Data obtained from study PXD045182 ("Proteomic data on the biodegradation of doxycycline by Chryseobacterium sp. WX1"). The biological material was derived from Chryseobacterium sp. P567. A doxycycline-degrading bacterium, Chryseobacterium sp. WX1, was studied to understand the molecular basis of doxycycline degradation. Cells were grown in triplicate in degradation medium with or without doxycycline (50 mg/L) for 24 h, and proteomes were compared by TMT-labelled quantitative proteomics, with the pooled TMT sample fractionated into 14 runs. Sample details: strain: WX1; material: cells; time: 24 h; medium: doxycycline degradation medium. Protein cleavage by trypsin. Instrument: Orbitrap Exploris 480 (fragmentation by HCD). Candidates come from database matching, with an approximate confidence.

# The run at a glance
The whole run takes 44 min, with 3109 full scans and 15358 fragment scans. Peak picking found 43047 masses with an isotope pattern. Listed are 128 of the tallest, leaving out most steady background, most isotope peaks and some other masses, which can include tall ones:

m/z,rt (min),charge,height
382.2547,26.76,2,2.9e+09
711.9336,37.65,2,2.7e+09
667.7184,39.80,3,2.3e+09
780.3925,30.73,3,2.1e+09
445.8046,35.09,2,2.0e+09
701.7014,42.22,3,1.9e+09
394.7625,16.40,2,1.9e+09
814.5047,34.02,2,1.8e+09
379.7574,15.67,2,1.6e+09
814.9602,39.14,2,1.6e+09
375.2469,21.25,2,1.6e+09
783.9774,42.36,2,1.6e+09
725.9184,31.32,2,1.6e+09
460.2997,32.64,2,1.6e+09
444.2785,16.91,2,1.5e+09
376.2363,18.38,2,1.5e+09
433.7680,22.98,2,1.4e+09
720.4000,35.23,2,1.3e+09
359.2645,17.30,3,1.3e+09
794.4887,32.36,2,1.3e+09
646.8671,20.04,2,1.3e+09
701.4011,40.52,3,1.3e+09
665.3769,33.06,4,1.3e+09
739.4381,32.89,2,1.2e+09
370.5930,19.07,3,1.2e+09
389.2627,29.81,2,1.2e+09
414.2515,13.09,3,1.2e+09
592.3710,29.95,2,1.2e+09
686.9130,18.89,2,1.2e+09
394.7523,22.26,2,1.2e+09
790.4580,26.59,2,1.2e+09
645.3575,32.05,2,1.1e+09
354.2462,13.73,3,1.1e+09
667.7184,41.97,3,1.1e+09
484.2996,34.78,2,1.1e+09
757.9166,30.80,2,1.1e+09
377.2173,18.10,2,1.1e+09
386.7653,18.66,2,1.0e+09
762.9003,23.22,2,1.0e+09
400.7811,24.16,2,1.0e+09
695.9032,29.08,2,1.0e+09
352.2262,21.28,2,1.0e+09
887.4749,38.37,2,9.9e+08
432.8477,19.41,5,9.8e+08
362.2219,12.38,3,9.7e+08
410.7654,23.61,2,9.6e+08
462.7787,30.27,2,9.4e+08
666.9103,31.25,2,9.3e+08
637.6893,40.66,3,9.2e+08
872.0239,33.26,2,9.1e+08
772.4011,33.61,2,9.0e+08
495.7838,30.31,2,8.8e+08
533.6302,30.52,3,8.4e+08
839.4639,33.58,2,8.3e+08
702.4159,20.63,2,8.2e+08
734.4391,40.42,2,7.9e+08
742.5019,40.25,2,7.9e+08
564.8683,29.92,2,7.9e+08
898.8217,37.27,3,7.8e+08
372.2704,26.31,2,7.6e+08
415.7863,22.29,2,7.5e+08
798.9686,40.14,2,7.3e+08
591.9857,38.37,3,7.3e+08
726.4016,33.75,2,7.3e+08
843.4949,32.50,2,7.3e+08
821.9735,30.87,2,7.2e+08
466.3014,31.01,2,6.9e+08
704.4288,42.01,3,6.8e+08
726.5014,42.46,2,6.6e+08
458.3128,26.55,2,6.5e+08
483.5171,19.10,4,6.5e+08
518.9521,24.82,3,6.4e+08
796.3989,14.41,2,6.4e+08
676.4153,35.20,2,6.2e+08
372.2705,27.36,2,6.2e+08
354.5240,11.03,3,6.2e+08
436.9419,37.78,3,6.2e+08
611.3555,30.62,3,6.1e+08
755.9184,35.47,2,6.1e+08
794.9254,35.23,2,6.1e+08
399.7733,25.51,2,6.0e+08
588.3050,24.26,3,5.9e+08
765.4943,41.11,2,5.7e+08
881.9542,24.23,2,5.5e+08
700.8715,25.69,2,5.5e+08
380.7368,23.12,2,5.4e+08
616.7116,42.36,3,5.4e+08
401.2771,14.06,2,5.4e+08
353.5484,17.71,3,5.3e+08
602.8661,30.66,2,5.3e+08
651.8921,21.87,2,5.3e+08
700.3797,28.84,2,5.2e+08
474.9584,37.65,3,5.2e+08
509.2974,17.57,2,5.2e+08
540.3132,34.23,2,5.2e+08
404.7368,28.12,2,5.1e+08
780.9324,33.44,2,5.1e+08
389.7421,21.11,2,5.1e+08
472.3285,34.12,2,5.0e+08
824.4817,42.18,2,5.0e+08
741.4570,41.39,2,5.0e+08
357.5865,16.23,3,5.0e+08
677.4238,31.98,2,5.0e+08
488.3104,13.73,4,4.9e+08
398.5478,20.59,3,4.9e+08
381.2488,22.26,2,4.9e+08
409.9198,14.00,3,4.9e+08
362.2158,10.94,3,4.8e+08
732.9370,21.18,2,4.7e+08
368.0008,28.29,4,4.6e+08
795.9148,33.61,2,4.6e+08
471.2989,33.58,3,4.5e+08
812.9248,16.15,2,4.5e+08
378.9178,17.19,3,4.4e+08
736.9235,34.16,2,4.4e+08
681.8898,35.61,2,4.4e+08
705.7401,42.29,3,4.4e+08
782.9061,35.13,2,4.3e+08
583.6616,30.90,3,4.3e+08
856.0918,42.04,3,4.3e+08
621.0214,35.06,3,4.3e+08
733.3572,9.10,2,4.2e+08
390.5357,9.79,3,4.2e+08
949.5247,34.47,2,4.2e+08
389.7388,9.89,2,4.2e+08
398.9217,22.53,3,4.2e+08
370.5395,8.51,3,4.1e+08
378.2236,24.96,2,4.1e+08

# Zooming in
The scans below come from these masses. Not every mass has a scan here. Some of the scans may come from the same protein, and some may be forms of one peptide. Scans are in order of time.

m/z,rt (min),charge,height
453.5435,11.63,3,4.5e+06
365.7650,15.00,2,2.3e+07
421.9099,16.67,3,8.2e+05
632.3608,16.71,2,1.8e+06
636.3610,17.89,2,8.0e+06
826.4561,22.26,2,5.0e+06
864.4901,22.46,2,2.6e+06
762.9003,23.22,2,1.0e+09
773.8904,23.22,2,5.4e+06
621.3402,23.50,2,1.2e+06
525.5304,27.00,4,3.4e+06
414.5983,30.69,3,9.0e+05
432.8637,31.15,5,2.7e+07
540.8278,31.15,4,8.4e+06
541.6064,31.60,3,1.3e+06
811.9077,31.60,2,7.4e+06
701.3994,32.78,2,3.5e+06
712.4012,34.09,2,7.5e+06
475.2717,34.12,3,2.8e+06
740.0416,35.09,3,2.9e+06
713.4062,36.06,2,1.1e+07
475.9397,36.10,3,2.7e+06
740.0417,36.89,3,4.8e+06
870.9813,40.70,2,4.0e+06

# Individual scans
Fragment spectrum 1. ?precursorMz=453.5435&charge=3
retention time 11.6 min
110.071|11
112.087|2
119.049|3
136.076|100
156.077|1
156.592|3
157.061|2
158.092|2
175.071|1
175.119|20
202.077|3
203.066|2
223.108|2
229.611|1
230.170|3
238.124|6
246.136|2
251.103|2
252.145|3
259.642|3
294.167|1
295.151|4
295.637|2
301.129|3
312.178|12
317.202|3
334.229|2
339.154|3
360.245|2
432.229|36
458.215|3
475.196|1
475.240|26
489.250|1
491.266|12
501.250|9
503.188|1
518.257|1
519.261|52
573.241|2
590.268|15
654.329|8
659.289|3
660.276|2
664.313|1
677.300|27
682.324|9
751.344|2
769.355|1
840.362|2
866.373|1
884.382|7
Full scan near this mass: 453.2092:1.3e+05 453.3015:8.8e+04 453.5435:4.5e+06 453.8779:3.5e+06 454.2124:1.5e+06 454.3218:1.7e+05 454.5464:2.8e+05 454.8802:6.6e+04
Identified fragments: 175.119 y1 | 312.178 y2 | 156.592 y2++ | 475.240 y3 | 238.124 y3++ | 590.268 y4 | 295.637 y4++ | 677.300 y5 | 339.154 y5++ | 840.362 y6 | 317.202 b1 | 432.229 b2 | 519.261 b3 | 682.324 b4 | 769.355 b5 | 884.382 b6 | 158.092 y1-NH3 | 294.167 y2-H2O | 295.151 y2-NH3 | 458.215 y3-NH3 | 229.611 y3-NH3++ | 573.241 y4-NH3 | 659.289 y5-H2O | 660.276 y5-NH3 | 501.250 b3-H2O | 664.313 b4-H2O | 751.344 b5-H2O | 866.373 b6-H2O | 491.266 a3 | 654.329 a4 | 175.071 DS-CO internal | 203.066 DS internal | 223.108 SY-CO internal | 251.103 SY internal | 301.129 YH internal | 503.188 SDYH internal | 110.071 immonium H | 112.087 immonium R-NH3 | 136.076 immonium Y | 230.170 intact tag
Likeliest peptide: (+229.16)-SDSYSDYHR, probability 0.99
From: Uncharacterized protein (EU348_19720, A0A411DSD9, Chryseobacterium indologenes)

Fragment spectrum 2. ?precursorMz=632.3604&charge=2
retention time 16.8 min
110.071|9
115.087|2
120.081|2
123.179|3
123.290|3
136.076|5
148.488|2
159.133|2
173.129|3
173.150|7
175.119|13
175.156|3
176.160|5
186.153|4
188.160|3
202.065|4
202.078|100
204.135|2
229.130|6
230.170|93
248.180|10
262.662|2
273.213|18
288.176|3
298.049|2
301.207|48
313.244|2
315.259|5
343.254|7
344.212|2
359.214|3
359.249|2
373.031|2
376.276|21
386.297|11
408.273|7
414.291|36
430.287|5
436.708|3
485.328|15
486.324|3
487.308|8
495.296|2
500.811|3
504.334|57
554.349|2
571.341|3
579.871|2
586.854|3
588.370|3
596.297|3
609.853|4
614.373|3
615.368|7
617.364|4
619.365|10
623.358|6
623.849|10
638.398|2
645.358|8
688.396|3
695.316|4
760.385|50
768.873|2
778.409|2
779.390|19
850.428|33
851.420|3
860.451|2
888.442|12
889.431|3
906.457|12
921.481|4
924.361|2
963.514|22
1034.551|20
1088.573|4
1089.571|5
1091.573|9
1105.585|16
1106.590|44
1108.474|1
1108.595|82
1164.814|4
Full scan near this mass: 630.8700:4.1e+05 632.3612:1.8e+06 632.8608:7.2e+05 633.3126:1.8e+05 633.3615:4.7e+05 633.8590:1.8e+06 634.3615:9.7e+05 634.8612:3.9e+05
Identified fragments: 376.276 y1 | 504.334 y2 | 619.365 y3 | 779.390 y4 | 850.428 y5 | 963.514 y6 | 301.207 b1 | 414.291 b2 | 485.328 b3 | 645.358 b4 | 760.385 b5 | 888.442 b6 | 359.249 y1-NH3 | 486.324 y2-H2O | 487.308 y2-NH3 | 273.213 a1 | 386.297 a2 | 617.364 a4 | 860.451 a6 | 623.358 parent-H2O++ | 623.849 parent-NH3++ | 230.170 intact tag
Likeliest peptide: (+229.16)-AIAC(+57.02)DQK(+229.16), probability 0.99
From: Malate dehydrogenase (EU348_04575, A0A411DJG6, Chryseobacterium indologenes)

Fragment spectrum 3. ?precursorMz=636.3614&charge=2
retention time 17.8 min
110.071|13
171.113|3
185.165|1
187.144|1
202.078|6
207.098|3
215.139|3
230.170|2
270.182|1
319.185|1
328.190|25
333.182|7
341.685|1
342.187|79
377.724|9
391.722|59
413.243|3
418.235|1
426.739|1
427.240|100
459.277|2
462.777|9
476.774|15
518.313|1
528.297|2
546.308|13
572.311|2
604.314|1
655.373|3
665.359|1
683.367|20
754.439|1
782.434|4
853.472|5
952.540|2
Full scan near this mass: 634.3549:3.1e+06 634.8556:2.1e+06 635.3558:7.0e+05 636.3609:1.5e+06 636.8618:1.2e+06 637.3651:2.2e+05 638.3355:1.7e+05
Identified fragments: 207.098 y2 | 459.277 b3 | 546.308 b4 | 683.367 b5 | 342.187 b5++ | 782.434 b6 | 391.722 b6++ | 853.472 b7 | 427.240 b7++ | 952.540 b8 | 476.774 b8++ | 528.297 b4-H2O | 665.359 b5-H2O | 333.182 b5-H2O++ | 418.235 b7-H2O++ | 518.313 a4 | 655.373 a5 | 754.439 a6 | 171.113 VA internal | 187.144 IT-CO internal | 215.139 IT internal | 270.182 VAV internal | 110.071 immonium H | 230.170 intact tag
Likeliest peptide: (+229.16)-TAGSHVAVITS, probability 0.99
From: Malate dehydrogenase (EU348_04575, A0A411DJG6, Chryseobacterium indologenes)

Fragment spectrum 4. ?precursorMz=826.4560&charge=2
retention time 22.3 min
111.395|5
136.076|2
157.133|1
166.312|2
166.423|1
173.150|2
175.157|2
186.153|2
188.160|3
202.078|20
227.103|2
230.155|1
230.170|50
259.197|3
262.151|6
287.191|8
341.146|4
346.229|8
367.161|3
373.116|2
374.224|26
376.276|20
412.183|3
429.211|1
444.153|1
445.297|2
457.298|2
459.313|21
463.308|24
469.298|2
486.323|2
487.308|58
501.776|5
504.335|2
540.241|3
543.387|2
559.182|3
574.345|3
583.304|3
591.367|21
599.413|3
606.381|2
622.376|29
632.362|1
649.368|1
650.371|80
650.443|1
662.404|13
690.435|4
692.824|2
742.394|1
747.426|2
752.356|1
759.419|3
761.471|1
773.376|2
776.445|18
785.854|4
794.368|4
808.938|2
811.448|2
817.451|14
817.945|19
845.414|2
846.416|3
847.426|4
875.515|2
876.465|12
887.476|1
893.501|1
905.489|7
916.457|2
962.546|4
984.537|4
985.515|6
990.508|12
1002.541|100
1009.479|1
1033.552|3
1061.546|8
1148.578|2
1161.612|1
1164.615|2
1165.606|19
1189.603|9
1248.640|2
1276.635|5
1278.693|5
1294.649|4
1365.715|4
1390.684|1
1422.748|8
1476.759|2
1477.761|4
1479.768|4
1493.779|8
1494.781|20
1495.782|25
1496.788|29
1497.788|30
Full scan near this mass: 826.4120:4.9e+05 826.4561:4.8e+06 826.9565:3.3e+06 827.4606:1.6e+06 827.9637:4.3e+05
Identified fragments: 376.276 y1 | 463.308 y2 | 591.367 y3 | 662.404 y4 | 776.445 y5 | 905.489 y6 | 1002.541 y7 | 501.776 y7++ | 1165.606 y8 | 583.304 y8++ | 1278.693 y9 | 1365.715 y10 | 287.191 b1 | 374.224 b2 | 487.308 b3 | 650.371 b4 | 747.426 b5 | 876.465 b6 | 990.508 b7 | 1061.546 b8 | 1189.603 b9 | 1276.635 b10 | 445.297 y2-H2O | 574.345 y3-NH3 | 759.419 y5-NH3 | 887.476 y6-H2O | 984.537 y7-H2O | 985.515 y7-NH3 | 1148.578 y8-NH3 | 469.298 b3-H2O | 632.362 b4-H2O | 259.197 a1 | 346.229 a2 | 459.313 a3 | 622.376 a4 | 1033.552 a8 | 1161.612 a9 | 1248.640 a10 | 817.451 parent-H2O++ | 817.945 parent-NH3++ | 227.103 PE internal | 341.146 PEN internal | 412.183 PENA internal | 540.241 PENAQ internal | 136.076 immonium Y | 230.170 intact tag
Likeliest peptide: (+229.16)-GSLYPENAQSK(+229.16), probability 0.99
From: Histidine kinase (AOB46_10770, A0A0N1KTT3, Chryseobacterium indologenes)

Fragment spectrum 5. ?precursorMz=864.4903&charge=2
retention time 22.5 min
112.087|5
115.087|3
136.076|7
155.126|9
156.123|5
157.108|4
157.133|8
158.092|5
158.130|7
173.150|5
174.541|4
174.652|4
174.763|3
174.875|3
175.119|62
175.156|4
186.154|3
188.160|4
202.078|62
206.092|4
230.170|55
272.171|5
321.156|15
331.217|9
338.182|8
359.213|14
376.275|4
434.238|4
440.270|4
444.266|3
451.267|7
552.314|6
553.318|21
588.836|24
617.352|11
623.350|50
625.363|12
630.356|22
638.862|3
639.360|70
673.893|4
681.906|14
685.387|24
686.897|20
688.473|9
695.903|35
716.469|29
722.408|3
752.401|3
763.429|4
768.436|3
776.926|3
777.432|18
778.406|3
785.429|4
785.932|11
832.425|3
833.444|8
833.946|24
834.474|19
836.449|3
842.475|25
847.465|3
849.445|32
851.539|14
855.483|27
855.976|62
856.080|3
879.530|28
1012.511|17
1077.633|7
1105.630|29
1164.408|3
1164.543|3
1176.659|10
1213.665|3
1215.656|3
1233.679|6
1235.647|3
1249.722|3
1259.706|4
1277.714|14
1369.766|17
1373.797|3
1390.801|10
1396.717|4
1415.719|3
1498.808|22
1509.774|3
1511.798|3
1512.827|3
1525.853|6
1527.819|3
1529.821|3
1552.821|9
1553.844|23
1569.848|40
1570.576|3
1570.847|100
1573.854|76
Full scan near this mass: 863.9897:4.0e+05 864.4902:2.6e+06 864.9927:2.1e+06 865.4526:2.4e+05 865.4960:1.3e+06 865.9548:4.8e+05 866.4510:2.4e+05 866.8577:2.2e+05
Identified fragments: 175.119 y1 | 338.182 y2 | 451.267 y3 | 552.314 y4 | 623.350 y5 | 849.445 y7 | 1012.511 y8 | 1369.766 y9 | 685.387 y9++ | 359.213 b1 | 716.469 b2 | 879.530 b3 | 1105.630 b5 | 553.318 b5++ | 1176.659 b6 | 588.836 b6++ | 1277.714 b7 | 639.360 b7++ | 1390.801 b8 | 695.903 b8++ | 777.432 b9++ | 157.108 y1-H2O | 158.092 y1-NH3 | 321.156 y2-NH3 | 434.238 y3-NH3 | 832.425 y7-NH3 | 1259.706 b7-H2O | 630.356 b7-H2O++ | 686.897 b8-H2O++ | 768.436 b9-H2O++ | 331.217 a1 | 688.473 a2 | 851.539 a3 | 1077.633 a5 | 1249.722 a7 | 855.483 parent-H2O++ | 855.976 parent-NH3++ | 112.087 immonium R-NH3 | 136.076 immonium Y | 230.170 intact tag
Likeliest peptide: (+229.16)-EK(+229.16)YPEATIYR, probability 0.99
From: Oxidoreductase (EG352_11595, A0AAD0YW70, Chryseobacterium indologenes)

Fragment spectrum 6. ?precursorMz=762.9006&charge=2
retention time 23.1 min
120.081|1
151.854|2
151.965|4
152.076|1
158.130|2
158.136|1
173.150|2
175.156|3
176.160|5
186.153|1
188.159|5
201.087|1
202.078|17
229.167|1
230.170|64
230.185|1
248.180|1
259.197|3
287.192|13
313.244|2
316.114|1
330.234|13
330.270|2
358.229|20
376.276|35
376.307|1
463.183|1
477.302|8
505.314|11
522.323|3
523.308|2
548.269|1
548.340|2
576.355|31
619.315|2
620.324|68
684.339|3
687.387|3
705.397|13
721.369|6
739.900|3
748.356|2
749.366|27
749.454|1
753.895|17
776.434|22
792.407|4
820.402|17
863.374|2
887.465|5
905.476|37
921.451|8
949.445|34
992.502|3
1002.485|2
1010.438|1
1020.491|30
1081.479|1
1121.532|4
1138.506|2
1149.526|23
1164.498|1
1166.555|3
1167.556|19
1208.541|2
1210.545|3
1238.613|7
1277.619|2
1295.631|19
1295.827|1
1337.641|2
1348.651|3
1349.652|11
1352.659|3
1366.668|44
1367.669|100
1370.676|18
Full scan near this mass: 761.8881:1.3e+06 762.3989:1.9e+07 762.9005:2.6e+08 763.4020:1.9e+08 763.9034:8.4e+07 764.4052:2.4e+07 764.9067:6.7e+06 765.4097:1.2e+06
Identified fragments: 376.276 y1 | 505.314 y2 | 576.355 y3 | 705.397 y4 | 776.434 y5 | 905.476 y6 | 1238.613 y9 | 287.192 b1 | 358.229 b2 | 620.324 b4 | 749.366 b5 | 820.402 b6 | 949.445 b7 | 1020.491 b8 | 1149.526 b9 | 687.387 y4-H2O | 887.465 y6-H2O | 259.197 a1 | 330.234 a2 | 477.302 a3 | 721.369 a5 | 792.407 a6 | 921.451 a7 | 1121.532 a9 | 753.895 parent-H2O++ | 201.087 EA internal | 316.114 DEA internal | 463.183 AFDE internal | 120.081 immonium F | 230.170 intact tag
Likeliest peptide: (+229.16)-GAFDEAEAEK(+229.16), probability 0.99
From: Small ribosomal subunit protein bS16 (rpsP, A0A411DJU2, Chryseobacterium indologenes)

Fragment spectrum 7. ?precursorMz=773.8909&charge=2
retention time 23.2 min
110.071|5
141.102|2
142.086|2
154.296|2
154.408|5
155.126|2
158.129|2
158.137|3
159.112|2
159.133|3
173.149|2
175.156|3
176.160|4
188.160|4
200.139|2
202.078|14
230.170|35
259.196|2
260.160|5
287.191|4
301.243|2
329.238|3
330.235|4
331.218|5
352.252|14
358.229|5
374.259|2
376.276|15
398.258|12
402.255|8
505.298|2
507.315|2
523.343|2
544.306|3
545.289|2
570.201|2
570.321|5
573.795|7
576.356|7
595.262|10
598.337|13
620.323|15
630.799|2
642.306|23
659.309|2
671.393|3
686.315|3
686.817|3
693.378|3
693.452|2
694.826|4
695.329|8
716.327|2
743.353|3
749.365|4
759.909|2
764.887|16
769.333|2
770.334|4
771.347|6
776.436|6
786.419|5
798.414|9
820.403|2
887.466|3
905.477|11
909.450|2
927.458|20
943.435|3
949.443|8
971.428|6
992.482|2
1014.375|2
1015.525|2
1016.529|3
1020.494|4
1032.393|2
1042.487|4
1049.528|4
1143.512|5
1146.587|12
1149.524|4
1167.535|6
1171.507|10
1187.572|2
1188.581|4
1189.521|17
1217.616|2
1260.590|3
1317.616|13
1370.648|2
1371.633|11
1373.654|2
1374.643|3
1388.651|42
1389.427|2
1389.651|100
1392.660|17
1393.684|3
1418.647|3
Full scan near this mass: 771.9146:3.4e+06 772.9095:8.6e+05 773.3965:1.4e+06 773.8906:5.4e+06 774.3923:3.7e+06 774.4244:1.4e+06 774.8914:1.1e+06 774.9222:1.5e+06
Relative to scan 6, this peptide measures about 21.98 Da heavier. Shared peaks include that scan's b1, b2, b4, b5, b6, b7 and y1. Moved by the same mass: scan 6's b9 to 1171.507, y3 to 598.337, y5 to 798.414, y6 to 927.458, y9 to 1260.590.
Identified fragments: 376.276 y1 | 598.337 y3 | 798.414 y5 | 927.458 y6 | 1042.487 y7 | 1260.590 y9 | 630.799 y9++ | 287.191 b1 | 358.229 b2 | 505.298 b3 | 620.323 b4 | 749.365 b5 | 820.403 b6 | 949.443 b7 | 1171.507 b9 | 909.450 y6-H2O | 259.196 a1 | 330.235 a2 | 1143.512 a9 | 764.887 parent-H2O++ | 230.170 intact tag
Likeliest peptide: (+229.16)-GAFDEAEAEK(+229.16) + a sodium ion in place of a proton (+21.982 Da) (site open), probability 0.90
From: Small ribosomal subunit protein bS16 (rpsP, A0A411DJU2, Chryseobacterium indologenes)

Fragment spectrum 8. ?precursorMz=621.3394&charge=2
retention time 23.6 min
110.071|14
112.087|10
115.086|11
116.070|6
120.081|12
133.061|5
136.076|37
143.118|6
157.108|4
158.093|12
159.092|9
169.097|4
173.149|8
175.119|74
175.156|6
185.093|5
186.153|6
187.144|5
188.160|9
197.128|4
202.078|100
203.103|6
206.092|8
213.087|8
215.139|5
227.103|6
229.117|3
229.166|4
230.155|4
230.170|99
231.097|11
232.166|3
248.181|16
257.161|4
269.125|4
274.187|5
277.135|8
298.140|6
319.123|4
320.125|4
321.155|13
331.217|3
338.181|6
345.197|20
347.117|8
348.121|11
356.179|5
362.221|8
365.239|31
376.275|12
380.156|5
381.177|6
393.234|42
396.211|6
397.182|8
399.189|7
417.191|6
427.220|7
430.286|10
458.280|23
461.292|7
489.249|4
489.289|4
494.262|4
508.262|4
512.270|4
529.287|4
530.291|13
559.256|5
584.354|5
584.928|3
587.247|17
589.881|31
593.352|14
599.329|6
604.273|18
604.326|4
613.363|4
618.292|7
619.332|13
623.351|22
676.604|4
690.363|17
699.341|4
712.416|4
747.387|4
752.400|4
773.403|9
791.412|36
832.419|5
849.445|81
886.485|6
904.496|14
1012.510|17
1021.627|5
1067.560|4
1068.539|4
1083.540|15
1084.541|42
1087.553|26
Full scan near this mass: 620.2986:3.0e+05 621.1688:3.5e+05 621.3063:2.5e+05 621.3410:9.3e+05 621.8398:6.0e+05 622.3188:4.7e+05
Against scan 5, the neutral mass is about 486.30 Da lighter. Recurring here: that scan's y1, y2, y5 and y7. Shifted by that mass: that scan's b3 to 393.234 (b1 here), b5 to 619.332 (b3 here), b6 to 690.363 (b4 here), b7 to 791.412 (b5 here), b8 to 904.496 (b6 here).
Identified fragments: 175.119 y1 | 338.181 y2 | 623.351 y5 | 752.400 y6 | 849.445 y7 | 393.234 b1 | 619.332 b3 | 690.363 b4 | 791.412 b5 | 904.496 b6 | 1067.560 b7 | 157.108 y1-H2O | 158.093 y1-NH3 | 321.155 y2-NH3 | 832.419 y7-NH3 | 773.403 b5-H2O | 886.485 b6-H2O | 365.239 a1 | 298.140 PEA internal | 399.189 PEAT internal | 512.270 PEATI internal | 112.087 immonium R-NH3 | 136.076 immonium Y | 230.170 intact tag
Likeliest peptide: (+229.16)-YPEATIYR, probability 0.99
From: Oxidoreductase (EG352_11595, A0AAD0YW70, Chryseobacterium indologenes)

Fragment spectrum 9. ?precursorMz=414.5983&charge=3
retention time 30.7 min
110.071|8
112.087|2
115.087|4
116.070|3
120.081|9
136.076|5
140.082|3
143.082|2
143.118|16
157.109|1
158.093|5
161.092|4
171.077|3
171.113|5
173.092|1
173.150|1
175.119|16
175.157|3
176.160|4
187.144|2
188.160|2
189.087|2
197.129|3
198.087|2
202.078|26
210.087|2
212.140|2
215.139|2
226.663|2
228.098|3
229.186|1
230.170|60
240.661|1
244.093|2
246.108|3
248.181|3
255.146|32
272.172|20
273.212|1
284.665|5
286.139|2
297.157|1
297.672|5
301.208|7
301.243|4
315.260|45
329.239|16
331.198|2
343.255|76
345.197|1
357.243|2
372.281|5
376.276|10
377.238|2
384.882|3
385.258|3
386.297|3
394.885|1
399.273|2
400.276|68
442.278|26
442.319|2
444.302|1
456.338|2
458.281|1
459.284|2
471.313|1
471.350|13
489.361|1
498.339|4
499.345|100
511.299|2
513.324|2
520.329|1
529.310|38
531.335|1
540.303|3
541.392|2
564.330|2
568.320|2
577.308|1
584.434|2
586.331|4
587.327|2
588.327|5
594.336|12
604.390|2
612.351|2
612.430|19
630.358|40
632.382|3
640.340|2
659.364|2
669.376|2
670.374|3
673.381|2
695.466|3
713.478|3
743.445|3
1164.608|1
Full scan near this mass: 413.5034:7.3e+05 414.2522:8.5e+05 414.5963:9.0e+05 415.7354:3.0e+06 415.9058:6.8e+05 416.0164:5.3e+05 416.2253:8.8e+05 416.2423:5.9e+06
Identified fragments: 175.119 y1 | 272.172 y2 | 385.258 y3 | 442.278 y4 | 529.310 y5 | 630.358 y6 | 743.445 y7 | 329.239 b1 | 400.276 b2 | 499.345 b3 | 612.430 b4 | 713.478 b5 | 157.109 y1-H2O | 158.093 y1-NH3 | 255.146 y2-NH3 | 511.299 y5-H2O | 612.351 y6-H2O | 695.466 b5-H2O | 301.243 a1 | 372.281 a2 | 471.350 a3 | 584.434 a4 | 143.118 AV-CO internal | 161.092 TS-CO internal | 171.077 TS-H2O internal | 171.113 AV internal | 187.144 IT-CO internal | 189.087 TS internal | 197.129 IT-H2O internal | 215.139 IT internal | 228.098 TSG-H2O internal | 246.108 TSG internal | 112.087 immonium R-NH3 | 230.170 intact tag
Likeliest peptide: (+229.16)-VAVITSGIPR, probability 0.99
From: Malate dehydrogenase (EU348_04575, A0A411DJG6, Chryseobacterium indologenes)

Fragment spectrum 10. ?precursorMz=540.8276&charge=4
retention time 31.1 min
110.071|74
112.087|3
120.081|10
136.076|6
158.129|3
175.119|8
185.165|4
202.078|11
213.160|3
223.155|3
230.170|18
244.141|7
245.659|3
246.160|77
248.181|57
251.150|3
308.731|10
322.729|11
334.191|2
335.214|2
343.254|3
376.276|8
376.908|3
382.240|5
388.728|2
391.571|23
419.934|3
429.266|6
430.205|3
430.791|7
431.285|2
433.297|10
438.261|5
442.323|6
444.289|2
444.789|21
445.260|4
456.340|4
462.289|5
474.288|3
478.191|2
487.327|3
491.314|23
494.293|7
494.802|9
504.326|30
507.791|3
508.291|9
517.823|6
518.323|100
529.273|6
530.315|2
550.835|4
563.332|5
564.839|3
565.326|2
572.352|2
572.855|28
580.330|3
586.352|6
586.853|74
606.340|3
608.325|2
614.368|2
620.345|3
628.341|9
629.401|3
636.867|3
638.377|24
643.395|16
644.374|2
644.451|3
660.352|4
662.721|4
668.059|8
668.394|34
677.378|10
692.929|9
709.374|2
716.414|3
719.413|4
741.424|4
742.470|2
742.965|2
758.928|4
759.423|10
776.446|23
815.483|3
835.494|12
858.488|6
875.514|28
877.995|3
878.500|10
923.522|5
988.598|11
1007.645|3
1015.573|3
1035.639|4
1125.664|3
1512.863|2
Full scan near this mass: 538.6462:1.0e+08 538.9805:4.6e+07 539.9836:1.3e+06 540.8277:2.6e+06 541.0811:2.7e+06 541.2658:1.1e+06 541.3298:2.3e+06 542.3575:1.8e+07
Identified fragments: 175.119 y1 | 644.451 b2 | 322.729 b2++ | 444.789 b4++ | 1035.639 b5 | 518.323 b5++ | 586.853 b6++ | 391.571 b6+++ | 643.395 b7++ | 429.266 b7+++ | 692.929 b8++ | 462.289 b8+++ | 742.470 b9++ | 835.494 b11++ | 638.377 b13+++ | 1007.645 a5 | 185.165 IV-CO internal | 213.160 IV internal | 223.155 HI-CO internal | 244.141 SR internal | 251.150 HI internal | 430.205 ADSR internal | 110.071 immonium H | 112.087 immonium R-NH3 | 120.081 immonium F | 230.170 intact tag | 742.965 b9++ isotope
Likeliest peptide: (+229.16)-GK(+229.16)PFFHIVVADSRAR at M+2, probability 0.90
From: Small ribosomal subunit protein bS16 (rpsP, A0A411DJU2, Chryseobacterium indologenes)

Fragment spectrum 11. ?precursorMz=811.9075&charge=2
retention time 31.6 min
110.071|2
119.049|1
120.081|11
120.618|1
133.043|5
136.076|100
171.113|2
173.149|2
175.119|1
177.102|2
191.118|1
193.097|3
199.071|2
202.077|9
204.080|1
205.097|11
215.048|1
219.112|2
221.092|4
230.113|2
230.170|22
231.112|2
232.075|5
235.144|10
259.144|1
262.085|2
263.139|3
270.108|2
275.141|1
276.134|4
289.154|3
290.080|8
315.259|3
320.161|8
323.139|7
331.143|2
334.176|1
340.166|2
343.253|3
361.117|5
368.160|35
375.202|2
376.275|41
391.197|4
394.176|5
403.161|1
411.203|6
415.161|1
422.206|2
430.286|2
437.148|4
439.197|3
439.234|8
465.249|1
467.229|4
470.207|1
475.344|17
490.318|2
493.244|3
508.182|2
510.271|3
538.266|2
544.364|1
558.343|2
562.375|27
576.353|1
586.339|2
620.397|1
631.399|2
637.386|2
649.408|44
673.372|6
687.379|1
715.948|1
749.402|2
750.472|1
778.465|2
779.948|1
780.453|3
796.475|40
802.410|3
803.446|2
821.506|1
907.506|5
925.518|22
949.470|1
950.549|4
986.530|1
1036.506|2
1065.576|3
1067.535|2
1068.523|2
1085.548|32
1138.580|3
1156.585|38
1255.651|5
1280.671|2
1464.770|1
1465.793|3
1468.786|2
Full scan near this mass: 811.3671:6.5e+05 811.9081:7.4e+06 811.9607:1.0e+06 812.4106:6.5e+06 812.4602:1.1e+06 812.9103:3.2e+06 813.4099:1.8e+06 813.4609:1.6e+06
Identified fragments: 376.275 y1 | 475.344 y2 | 562.375 y3 | 649.408 y4 | 796.475 y5 | 925.518 y6 | 1085.548 y7 | 1156.585 y8 | 1255.651 y9 | 205.097 b2 | 368.160 b3 | 467.229 b4 | 538.266 b5 | 544.364 y3-H2O | 631.399 y4-H2O | 778.465 y5-H2O | 907.506 y6-H2O | 1067.535 y7-H2O | 1068.523 y7-NH3 | 1138.580 y8-H2O | 177.102 a2 | 340.166 a3 | 439.234 a4 | 510.271 a5 | 171.113 VA internal | 193.097 GY-CO internal | 204.080 AC(+57.02)-CO internal | 221.092 GY internal | 232.075 AC(+57.02) internal | 235.144 YV-CO internal | 262.085 C(+57.02)E-CO internal | 263.139 YV internal | 290.080 C(+57.02)E internal | 320.161 GYV internal | 331.143 VAC(+57.02) internal | 334.176 YVA internal | 361.117 AC(+57.02)E internal | 391.197 GYVA internal | 437.148 C(+57.02)EF internal | 508.182 AC(+57.02)EF internal | 120.081 immonium F | 133.043 immonium C(cam) | 136.076 immonium Y | 230.170 intact tag
Likeliest peptide: FGYVAC(+57.02)EFSSVK(+229.16), probability 0.99
From: Siderophore-interacting protein (EG352_00065, A0AAD1DY80, Chryseobacterium indologenes)

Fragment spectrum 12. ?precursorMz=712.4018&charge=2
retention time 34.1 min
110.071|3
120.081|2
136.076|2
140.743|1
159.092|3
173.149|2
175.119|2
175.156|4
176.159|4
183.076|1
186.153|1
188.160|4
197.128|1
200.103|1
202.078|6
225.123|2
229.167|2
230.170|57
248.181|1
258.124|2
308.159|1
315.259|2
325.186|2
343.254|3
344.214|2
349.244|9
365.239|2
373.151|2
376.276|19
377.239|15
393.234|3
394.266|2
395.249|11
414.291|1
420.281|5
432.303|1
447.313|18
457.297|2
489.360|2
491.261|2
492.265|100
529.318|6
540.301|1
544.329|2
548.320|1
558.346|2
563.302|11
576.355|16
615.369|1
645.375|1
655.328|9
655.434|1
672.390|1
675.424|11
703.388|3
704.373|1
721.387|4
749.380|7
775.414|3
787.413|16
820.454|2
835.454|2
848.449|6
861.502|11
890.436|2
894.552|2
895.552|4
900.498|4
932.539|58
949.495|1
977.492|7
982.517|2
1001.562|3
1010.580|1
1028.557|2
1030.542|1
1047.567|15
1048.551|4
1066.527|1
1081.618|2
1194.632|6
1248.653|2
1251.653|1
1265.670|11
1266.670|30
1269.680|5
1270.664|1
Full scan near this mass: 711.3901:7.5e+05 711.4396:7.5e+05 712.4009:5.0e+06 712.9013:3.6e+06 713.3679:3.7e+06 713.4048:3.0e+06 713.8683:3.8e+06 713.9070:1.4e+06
Identified fragments: 376.276 y1 | 447.313 y2 | 576.355 y3 | 675.424 y4 | 861.502 y5 | 932.539 y6 | 1047.567 y7 | 377.239 b1 | 492.265 b2 | 563.302 b3 | 749.380 b4 | 848.449 b5 | 977.492 b6 | 558.346 y3-H2O | 1030.542 y7-NH3 | 349.244 a1 | 721.387 a4 | 820.454 a5 | 949.495 a6 | 258.124 AW internal | 373.151 N(+0.98)AW internal | 120.081 immonium F | 159.092 immonium W | 230.170 intact tag
Likeliest peptide: (+229.16)-FN(+0.98)AWVEAK(+229.16), probability 0.99
From: Small ribosomal subunit protein bS16 (rpsP, A0A411DJU2, Chryseobacterium indologenes)

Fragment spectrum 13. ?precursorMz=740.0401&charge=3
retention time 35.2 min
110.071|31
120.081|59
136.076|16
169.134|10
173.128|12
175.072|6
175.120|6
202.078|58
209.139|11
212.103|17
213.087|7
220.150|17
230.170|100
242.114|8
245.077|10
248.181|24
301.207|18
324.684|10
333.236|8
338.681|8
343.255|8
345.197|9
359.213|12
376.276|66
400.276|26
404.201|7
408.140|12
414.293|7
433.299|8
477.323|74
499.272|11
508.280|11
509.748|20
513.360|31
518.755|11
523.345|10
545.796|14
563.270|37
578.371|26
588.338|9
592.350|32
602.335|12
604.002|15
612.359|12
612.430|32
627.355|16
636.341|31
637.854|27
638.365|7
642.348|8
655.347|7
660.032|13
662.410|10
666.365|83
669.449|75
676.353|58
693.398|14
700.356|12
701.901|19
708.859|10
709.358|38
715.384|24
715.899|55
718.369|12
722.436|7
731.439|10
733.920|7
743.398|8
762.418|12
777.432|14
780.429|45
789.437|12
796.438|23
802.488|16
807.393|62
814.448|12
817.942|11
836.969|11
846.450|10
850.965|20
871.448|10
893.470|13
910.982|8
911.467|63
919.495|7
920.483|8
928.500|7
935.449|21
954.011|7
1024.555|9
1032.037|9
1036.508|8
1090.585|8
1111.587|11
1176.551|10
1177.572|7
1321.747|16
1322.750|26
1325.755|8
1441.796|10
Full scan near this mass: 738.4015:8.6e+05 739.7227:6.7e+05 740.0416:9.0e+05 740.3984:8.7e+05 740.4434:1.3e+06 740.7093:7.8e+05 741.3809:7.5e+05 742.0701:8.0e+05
Identified fragments: 376.276 y1 | 477.323 y2 | 592.350 y3 | 796.438 y5 | 911.467 y6 | 1024.555 y7 | 1111.587 y8 | 301.207 b1 | 563.270 b3 | 676.353 b4 | 807.393 b5 | 935.449 b6 | 1036.508 b7 | 499.272 b3-CH4SO | 612.359 b4-CH4SO | 743.398 b5-CH4SO | 1176.551 b9-H2O | 120.081 immonium F | 230.170 intact tag
Likeliest peptide: (+229.16)-AM(+15.99)DLMQTASLN(+0.98)GFDTK(+229.16), probability 0.99
From: Malate dehydrogenase (EU348_04575, A0A411DJG6, Chryseobacterium indologenes)

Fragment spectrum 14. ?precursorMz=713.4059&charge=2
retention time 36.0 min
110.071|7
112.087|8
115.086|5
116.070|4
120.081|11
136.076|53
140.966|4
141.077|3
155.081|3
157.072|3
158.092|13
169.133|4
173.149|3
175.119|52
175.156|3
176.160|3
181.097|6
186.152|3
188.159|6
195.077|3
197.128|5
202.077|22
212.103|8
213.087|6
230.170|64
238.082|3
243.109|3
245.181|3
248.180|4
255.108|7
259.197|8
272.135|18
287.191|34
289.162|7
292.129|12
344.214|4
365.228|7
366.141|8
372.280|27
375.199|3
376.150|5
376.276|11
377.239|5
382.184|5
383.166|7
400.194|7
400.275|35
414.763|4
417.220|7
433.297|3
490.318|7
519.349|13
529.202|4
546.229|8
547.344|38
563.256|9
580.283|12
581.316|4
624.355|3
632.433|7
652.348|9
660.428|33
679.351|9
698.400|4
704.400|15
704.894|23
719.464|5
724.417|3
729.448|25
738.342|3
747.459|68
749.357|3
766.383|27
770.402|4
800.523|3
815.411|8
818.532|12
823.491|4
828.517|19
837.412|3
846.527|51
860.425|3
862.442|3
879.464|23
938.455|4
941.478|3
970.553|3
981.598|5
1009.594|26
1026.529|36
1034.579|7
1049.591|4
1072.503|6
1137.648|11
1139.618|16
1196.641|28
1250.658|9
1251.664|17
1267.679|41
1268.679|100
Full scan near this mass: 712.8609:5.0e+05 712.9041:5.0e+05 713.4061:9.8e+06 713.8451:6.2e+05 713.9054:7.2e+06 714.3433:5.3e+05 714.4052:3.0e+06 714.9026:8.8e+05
Identified fragments: 175.119 y1 | 289.162 y2 | 417.220 y3 | 580.283 y4 | 679.351 y5 | 766.383 y6 | 879.464 y7 | 1026.529 y8 | 1139.618 y9 | 287.191 b1 | 400.275 b2 | 547.344 b3 | 660.428 b4 | 747.459 b5 | 846.527 b6 | 1009.594 b7 | 1137.648 b8 | 158.092 y1-NH3 | 272.135 y2-NH3 | 400.194 y3-NH3 | 563.256 y4-NH3 | 749.357 y6-NH3 | 862.442 y7-NH3 | 729.448 b5-H2O | 828.517 b6-H2O | 259.197 a1 | 372.280 a2 | 519.349 a3 | 632.433 a4 | 719.464 a5 | 818.532 a6 | 981.598 a7 | 704.400 parent-H2O++ | 704.894 parent-NH3++ | 243.109 QN internal | 292.129 YQ internal | 112.087 immonium R-NH3 | 120.081 immonium F | 136.076 immonium Y | 230.170 intact tag
Likeliest peptide: (+229.16)-GLFLSVYQNR, probability 0.99
From: Oxidoreductase (EG352_11595, A0AAD0YW70, Chryseobacterium indologenes)

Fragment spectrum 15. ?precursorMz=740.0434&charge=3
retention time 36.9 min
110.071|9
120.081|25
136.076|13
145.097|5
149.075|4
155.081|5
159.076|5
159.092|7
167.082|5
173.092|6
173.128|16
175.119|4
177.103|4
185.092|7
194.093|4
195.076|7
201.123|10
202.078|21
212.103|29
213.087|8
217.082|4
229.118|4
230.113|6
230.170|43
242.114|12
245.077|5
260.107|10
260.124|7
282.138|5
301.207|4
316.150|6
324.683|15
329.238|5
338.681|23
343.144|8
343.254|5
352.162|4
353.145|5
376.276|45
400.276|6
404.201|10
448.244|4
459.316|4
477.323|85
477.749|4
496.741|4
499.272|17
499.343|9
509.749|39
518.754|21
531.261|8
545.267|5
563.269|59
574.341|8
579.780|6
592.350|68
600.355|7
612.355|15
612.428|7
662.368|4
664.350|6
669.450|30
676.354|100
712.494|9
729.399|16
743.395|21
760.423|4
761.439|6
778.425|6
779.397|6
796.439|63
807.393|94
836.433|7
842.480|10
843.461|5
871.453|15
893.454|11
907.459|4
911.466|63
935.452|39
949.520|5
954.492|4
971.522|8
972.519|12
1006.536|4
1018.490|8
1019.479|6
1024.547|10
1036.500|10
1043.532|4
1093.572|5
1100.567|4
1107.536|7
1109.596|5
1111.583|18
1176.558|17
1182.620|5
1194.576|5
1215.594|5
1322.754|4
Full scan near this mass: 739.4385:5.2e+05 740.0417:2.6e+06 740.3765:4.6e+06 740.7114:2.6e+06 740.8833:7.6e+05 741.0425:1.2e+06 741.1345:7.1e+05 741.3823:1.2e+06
The same precursor as scan 13, but 2 min later. The peaks in common include that scan's b7, y1, y2, y3, y5, y6, y7 and y8.
Identified fragments: 376.276 y1 | 477.323 y2 | 592.350 y3 | 796.439 y5 | 911.466 y6 | 1024.547 y7 | 1111.583 y8 | 1182.620 y9 | 301.207 b1 | 448.244 b2 | 563.269 b3 | 676.354 b4 | 807.393 b5 | 935.452 b6 | 1036.500 b7 | 1107.536 b8 | 1194.576 b9 | 459.316 y2-H2O | 574.341 y3-H2O | 778.425 y5-H2O | 893.454 y6-H2O | 1006.536 y7-H2O | 1093.572 y8-H2O | 499.272 b3-CH4SO | 612.355 b4-CH4SO | 743.395 b5-CH4SO | 871.453 b6-CH4SO | 1018.490 b7-H2O | 1019.479 b7-NH3 | 1043.532 b8-CH4SO | 1176.558 b9-H2O | 779.397 a5 | 907.459 a6 | 145.097 TA-CO internal | 155.081 TA-H2O internal | 159.076 AS internal | 173.092 TA internal | 173.128 SL-CO internal | 201.123 SL internal | 212.103 QT-H2O internal | 217.082 DT internal | 229.118 DL internal | 230.113 QT internal | 242.114 TAS-H2O internal | 260.107 MQ internal | 260.124 TAS internal | 316.150 SLN(+0.98) internal | 120.081 immonium F | 230.170 intact tag
Likeliest peptide: (+229.16)-AM(+15.99)DLMQTASLN(+0.98)GFDTK(+229.16), probability 0.99
From: Malate dehydrogenase (EU348_04575, A0A411DJG6, Chryseobacterium indologenes)

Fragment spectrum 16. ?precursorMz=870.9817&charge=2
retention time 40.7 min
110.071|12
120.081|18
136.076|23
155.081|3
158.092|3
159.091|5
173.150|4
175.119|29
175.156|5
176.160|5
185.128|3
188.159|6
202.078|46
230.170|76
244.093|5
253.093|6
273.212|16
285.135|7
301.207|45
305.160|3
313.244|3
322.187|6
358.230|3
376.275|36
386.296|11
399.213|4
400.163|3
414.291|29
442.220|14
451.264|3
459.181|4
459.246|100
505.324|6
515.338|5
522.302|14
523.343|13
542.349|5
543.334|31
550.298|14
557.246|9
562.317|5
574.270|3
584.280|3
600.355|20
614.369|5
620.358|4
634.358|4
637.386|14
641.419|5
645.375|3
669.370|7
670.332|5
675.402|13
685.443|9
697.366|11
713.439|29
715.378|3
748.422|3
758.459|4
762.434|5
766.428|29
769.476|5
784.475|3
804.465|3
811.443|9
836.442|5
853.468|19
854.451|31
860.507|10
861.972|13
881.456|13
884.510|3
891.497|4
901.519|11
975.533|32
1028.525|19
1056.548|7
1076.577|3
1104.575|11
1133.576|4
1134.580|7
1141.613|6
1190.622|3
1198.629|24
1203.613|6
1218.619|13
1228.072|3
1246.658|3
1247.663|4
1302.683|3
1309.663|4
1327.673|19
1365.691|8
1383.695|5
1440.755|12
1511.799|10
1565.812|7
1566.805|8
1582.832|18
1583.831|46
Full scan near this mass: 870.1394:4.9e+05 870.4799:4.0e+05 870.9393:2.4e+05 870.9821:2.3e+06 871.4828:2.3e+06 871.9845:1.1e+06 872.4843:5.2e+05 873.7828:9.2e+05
Identified fragments: 376.275 y1 | 523.343 y2 | 637.386 y3 | 766.428 y4 | 881.456 y5 | 1028.525 y6 | 1141.613 y7 | 1198.629 y8 | 1327.673 y9 | 1440.755 y10 | 301.207 b1 | 414.291 b2 | 543.334 b3 | 600.355 b4 | 713.439 b5 | 860.507 b6 | 975.533 b7 | 1104.575 b8 | 1218.619 b9 | 1365.691 b10 | 620.358 y3-NH3 | 748.422 y4-H2O | 1309.663 y9-H2O | 273.212 a1 | 386.296 a2 | 515.338 a3 | 685.443 a5 | 1076.577 a8 | 1190.622 a9 | 861.972 parent-H2O++ | 120.081 immonium F | 230.170 intact tag
Likeliest peptide: (+229.16)-AIEGLFDENFK(+229.16), probability 0.99
From: a variant or close relative of StlD/DarB family beta-ketosynthase (EU348_12810, A0A411DNR3, Chryseobacterium indologenes)

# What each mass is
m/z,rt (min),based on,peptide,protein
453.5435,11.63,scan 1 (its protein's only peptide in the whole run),(+229.16)-SDSYSDYHR,Uncharacterized protein (A0A411DSD9) (rests on one peptide)
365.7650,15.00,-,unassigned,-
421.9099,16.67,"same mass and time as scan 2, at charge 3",(+229.16)-AIAC(+57.02)DQK(+229.16),Malate dehydrogenase (A0A411DJG6)
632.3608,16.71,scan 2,(+229.16)-AIAC(+57.02)DQK(+229.16),Malate dehydrogenase (A0A411DJG6)
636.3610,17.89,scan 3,(+229.16)-TAGSHVAVITS,Malate dehydrogenase (A0A411DJG6)
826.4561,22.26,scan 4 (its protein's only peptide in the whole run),(+229.16)-GSLYPENAQSK(+229.16),Histidine kinase (A0A0N1KTT3) (rests on one peptide)
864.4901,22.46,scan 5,(+229.16)-EK(+229.16)YPEATIYR,Oxidoreductase (A0AAD0YW70)
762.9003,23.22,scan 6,(+229.16)-GAFDEAEAEK(+229.16),rpsP
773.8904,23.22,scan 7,"(+229.16)-GAFDEAEAEK(+229.16) plus a sodium ion in place of a proton (+21.982 Da), site not determined",rpsP
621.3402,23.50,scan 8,(+229.16)-YPEATIYR,Oxidoreductase (A0AAD0YW70)
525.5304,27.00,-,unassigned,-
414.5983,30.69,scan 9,(+229.16)-VAVITSGIPR,Malate dehydrogenase (A0A411DJG6)
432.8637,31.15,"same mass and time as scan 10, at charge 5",(+229.16)-GK(+229.16)PFFHIVVADSRAR at M+2,rpsP
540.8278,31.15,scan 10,(+229.16)-GK(+229.16)PFFHIVVADSRAR at M+2,rpsP
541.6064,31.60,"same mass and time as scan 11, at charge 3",FGYVAC(+57.02)EFSSVK(+229.16),Siderophore-interacting protein (A0AAD1DY80)
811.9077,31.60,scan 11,FGYVAC(+57.02)EFSSVK(+229.16),Siderophore-interacting protein (A0AAD1DY80)
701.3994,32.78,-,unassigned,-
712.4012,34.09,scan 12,(+229.16)-FN(+0.98)AWVEAK(+229.16),rpsP
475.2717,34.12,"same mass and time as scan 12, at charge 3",(+229.16)-FN(+0.98)AWVEAK(+229.16),rpsP
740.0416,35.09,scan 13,(+229.16)-AM(+15.99)DLMQTASLN(+0.98)GFDTK(+229.16),Malate dehydrogenase (A0A411DJG6)
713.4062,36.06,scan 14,(+229.16)-GLFLSVYQNR,Oxidoreductase (A0AAD0YW70)
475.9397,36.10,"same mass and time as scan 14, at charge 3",(+229.16)-GLFLSVYQNR,Oxidoreductase (A0AAD0YW70)
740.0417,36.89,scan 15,(+229.16)-AM(+15.99)DLMQTASLN(+0.98)GFDTK(+229.16),Malate dehydrogenase (A0A411DJG6)
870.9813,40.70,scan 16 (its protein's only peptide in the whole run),(+229.16)-AIEGLFDENFK(+229.16),a variant or close relative of StlD/DarB family beta-ketosynthase (A0A411DNR3) (rests on one peptide)

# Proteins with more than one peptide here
- Scans 2, 3, 9, 13 and 15: 4 peptides of Malate dehydrogenase (EU348_04575, A0A411DJG6, Chryseobacterium indologenes). These scans cover residues 42-57, 68-82 and 239-245 of its 308 residues.
- Scans 5, 8 and 14: 3 peptides of Oxidoreductase (EG352_11595, A0AAD0YW70, Chryseobacterium indologenes). These scans cover residues 44-53 and 114-123 of its 351 residues.
- Scans 6, 7, 10 and 12: 3 peptides of Small ribosomal subunit protein bS16 (rpsP, A0A411DJU2, Chryseobacterium indologenes). These scans cover residues 14-28, 92-101 and 103-110 of its 188 residues.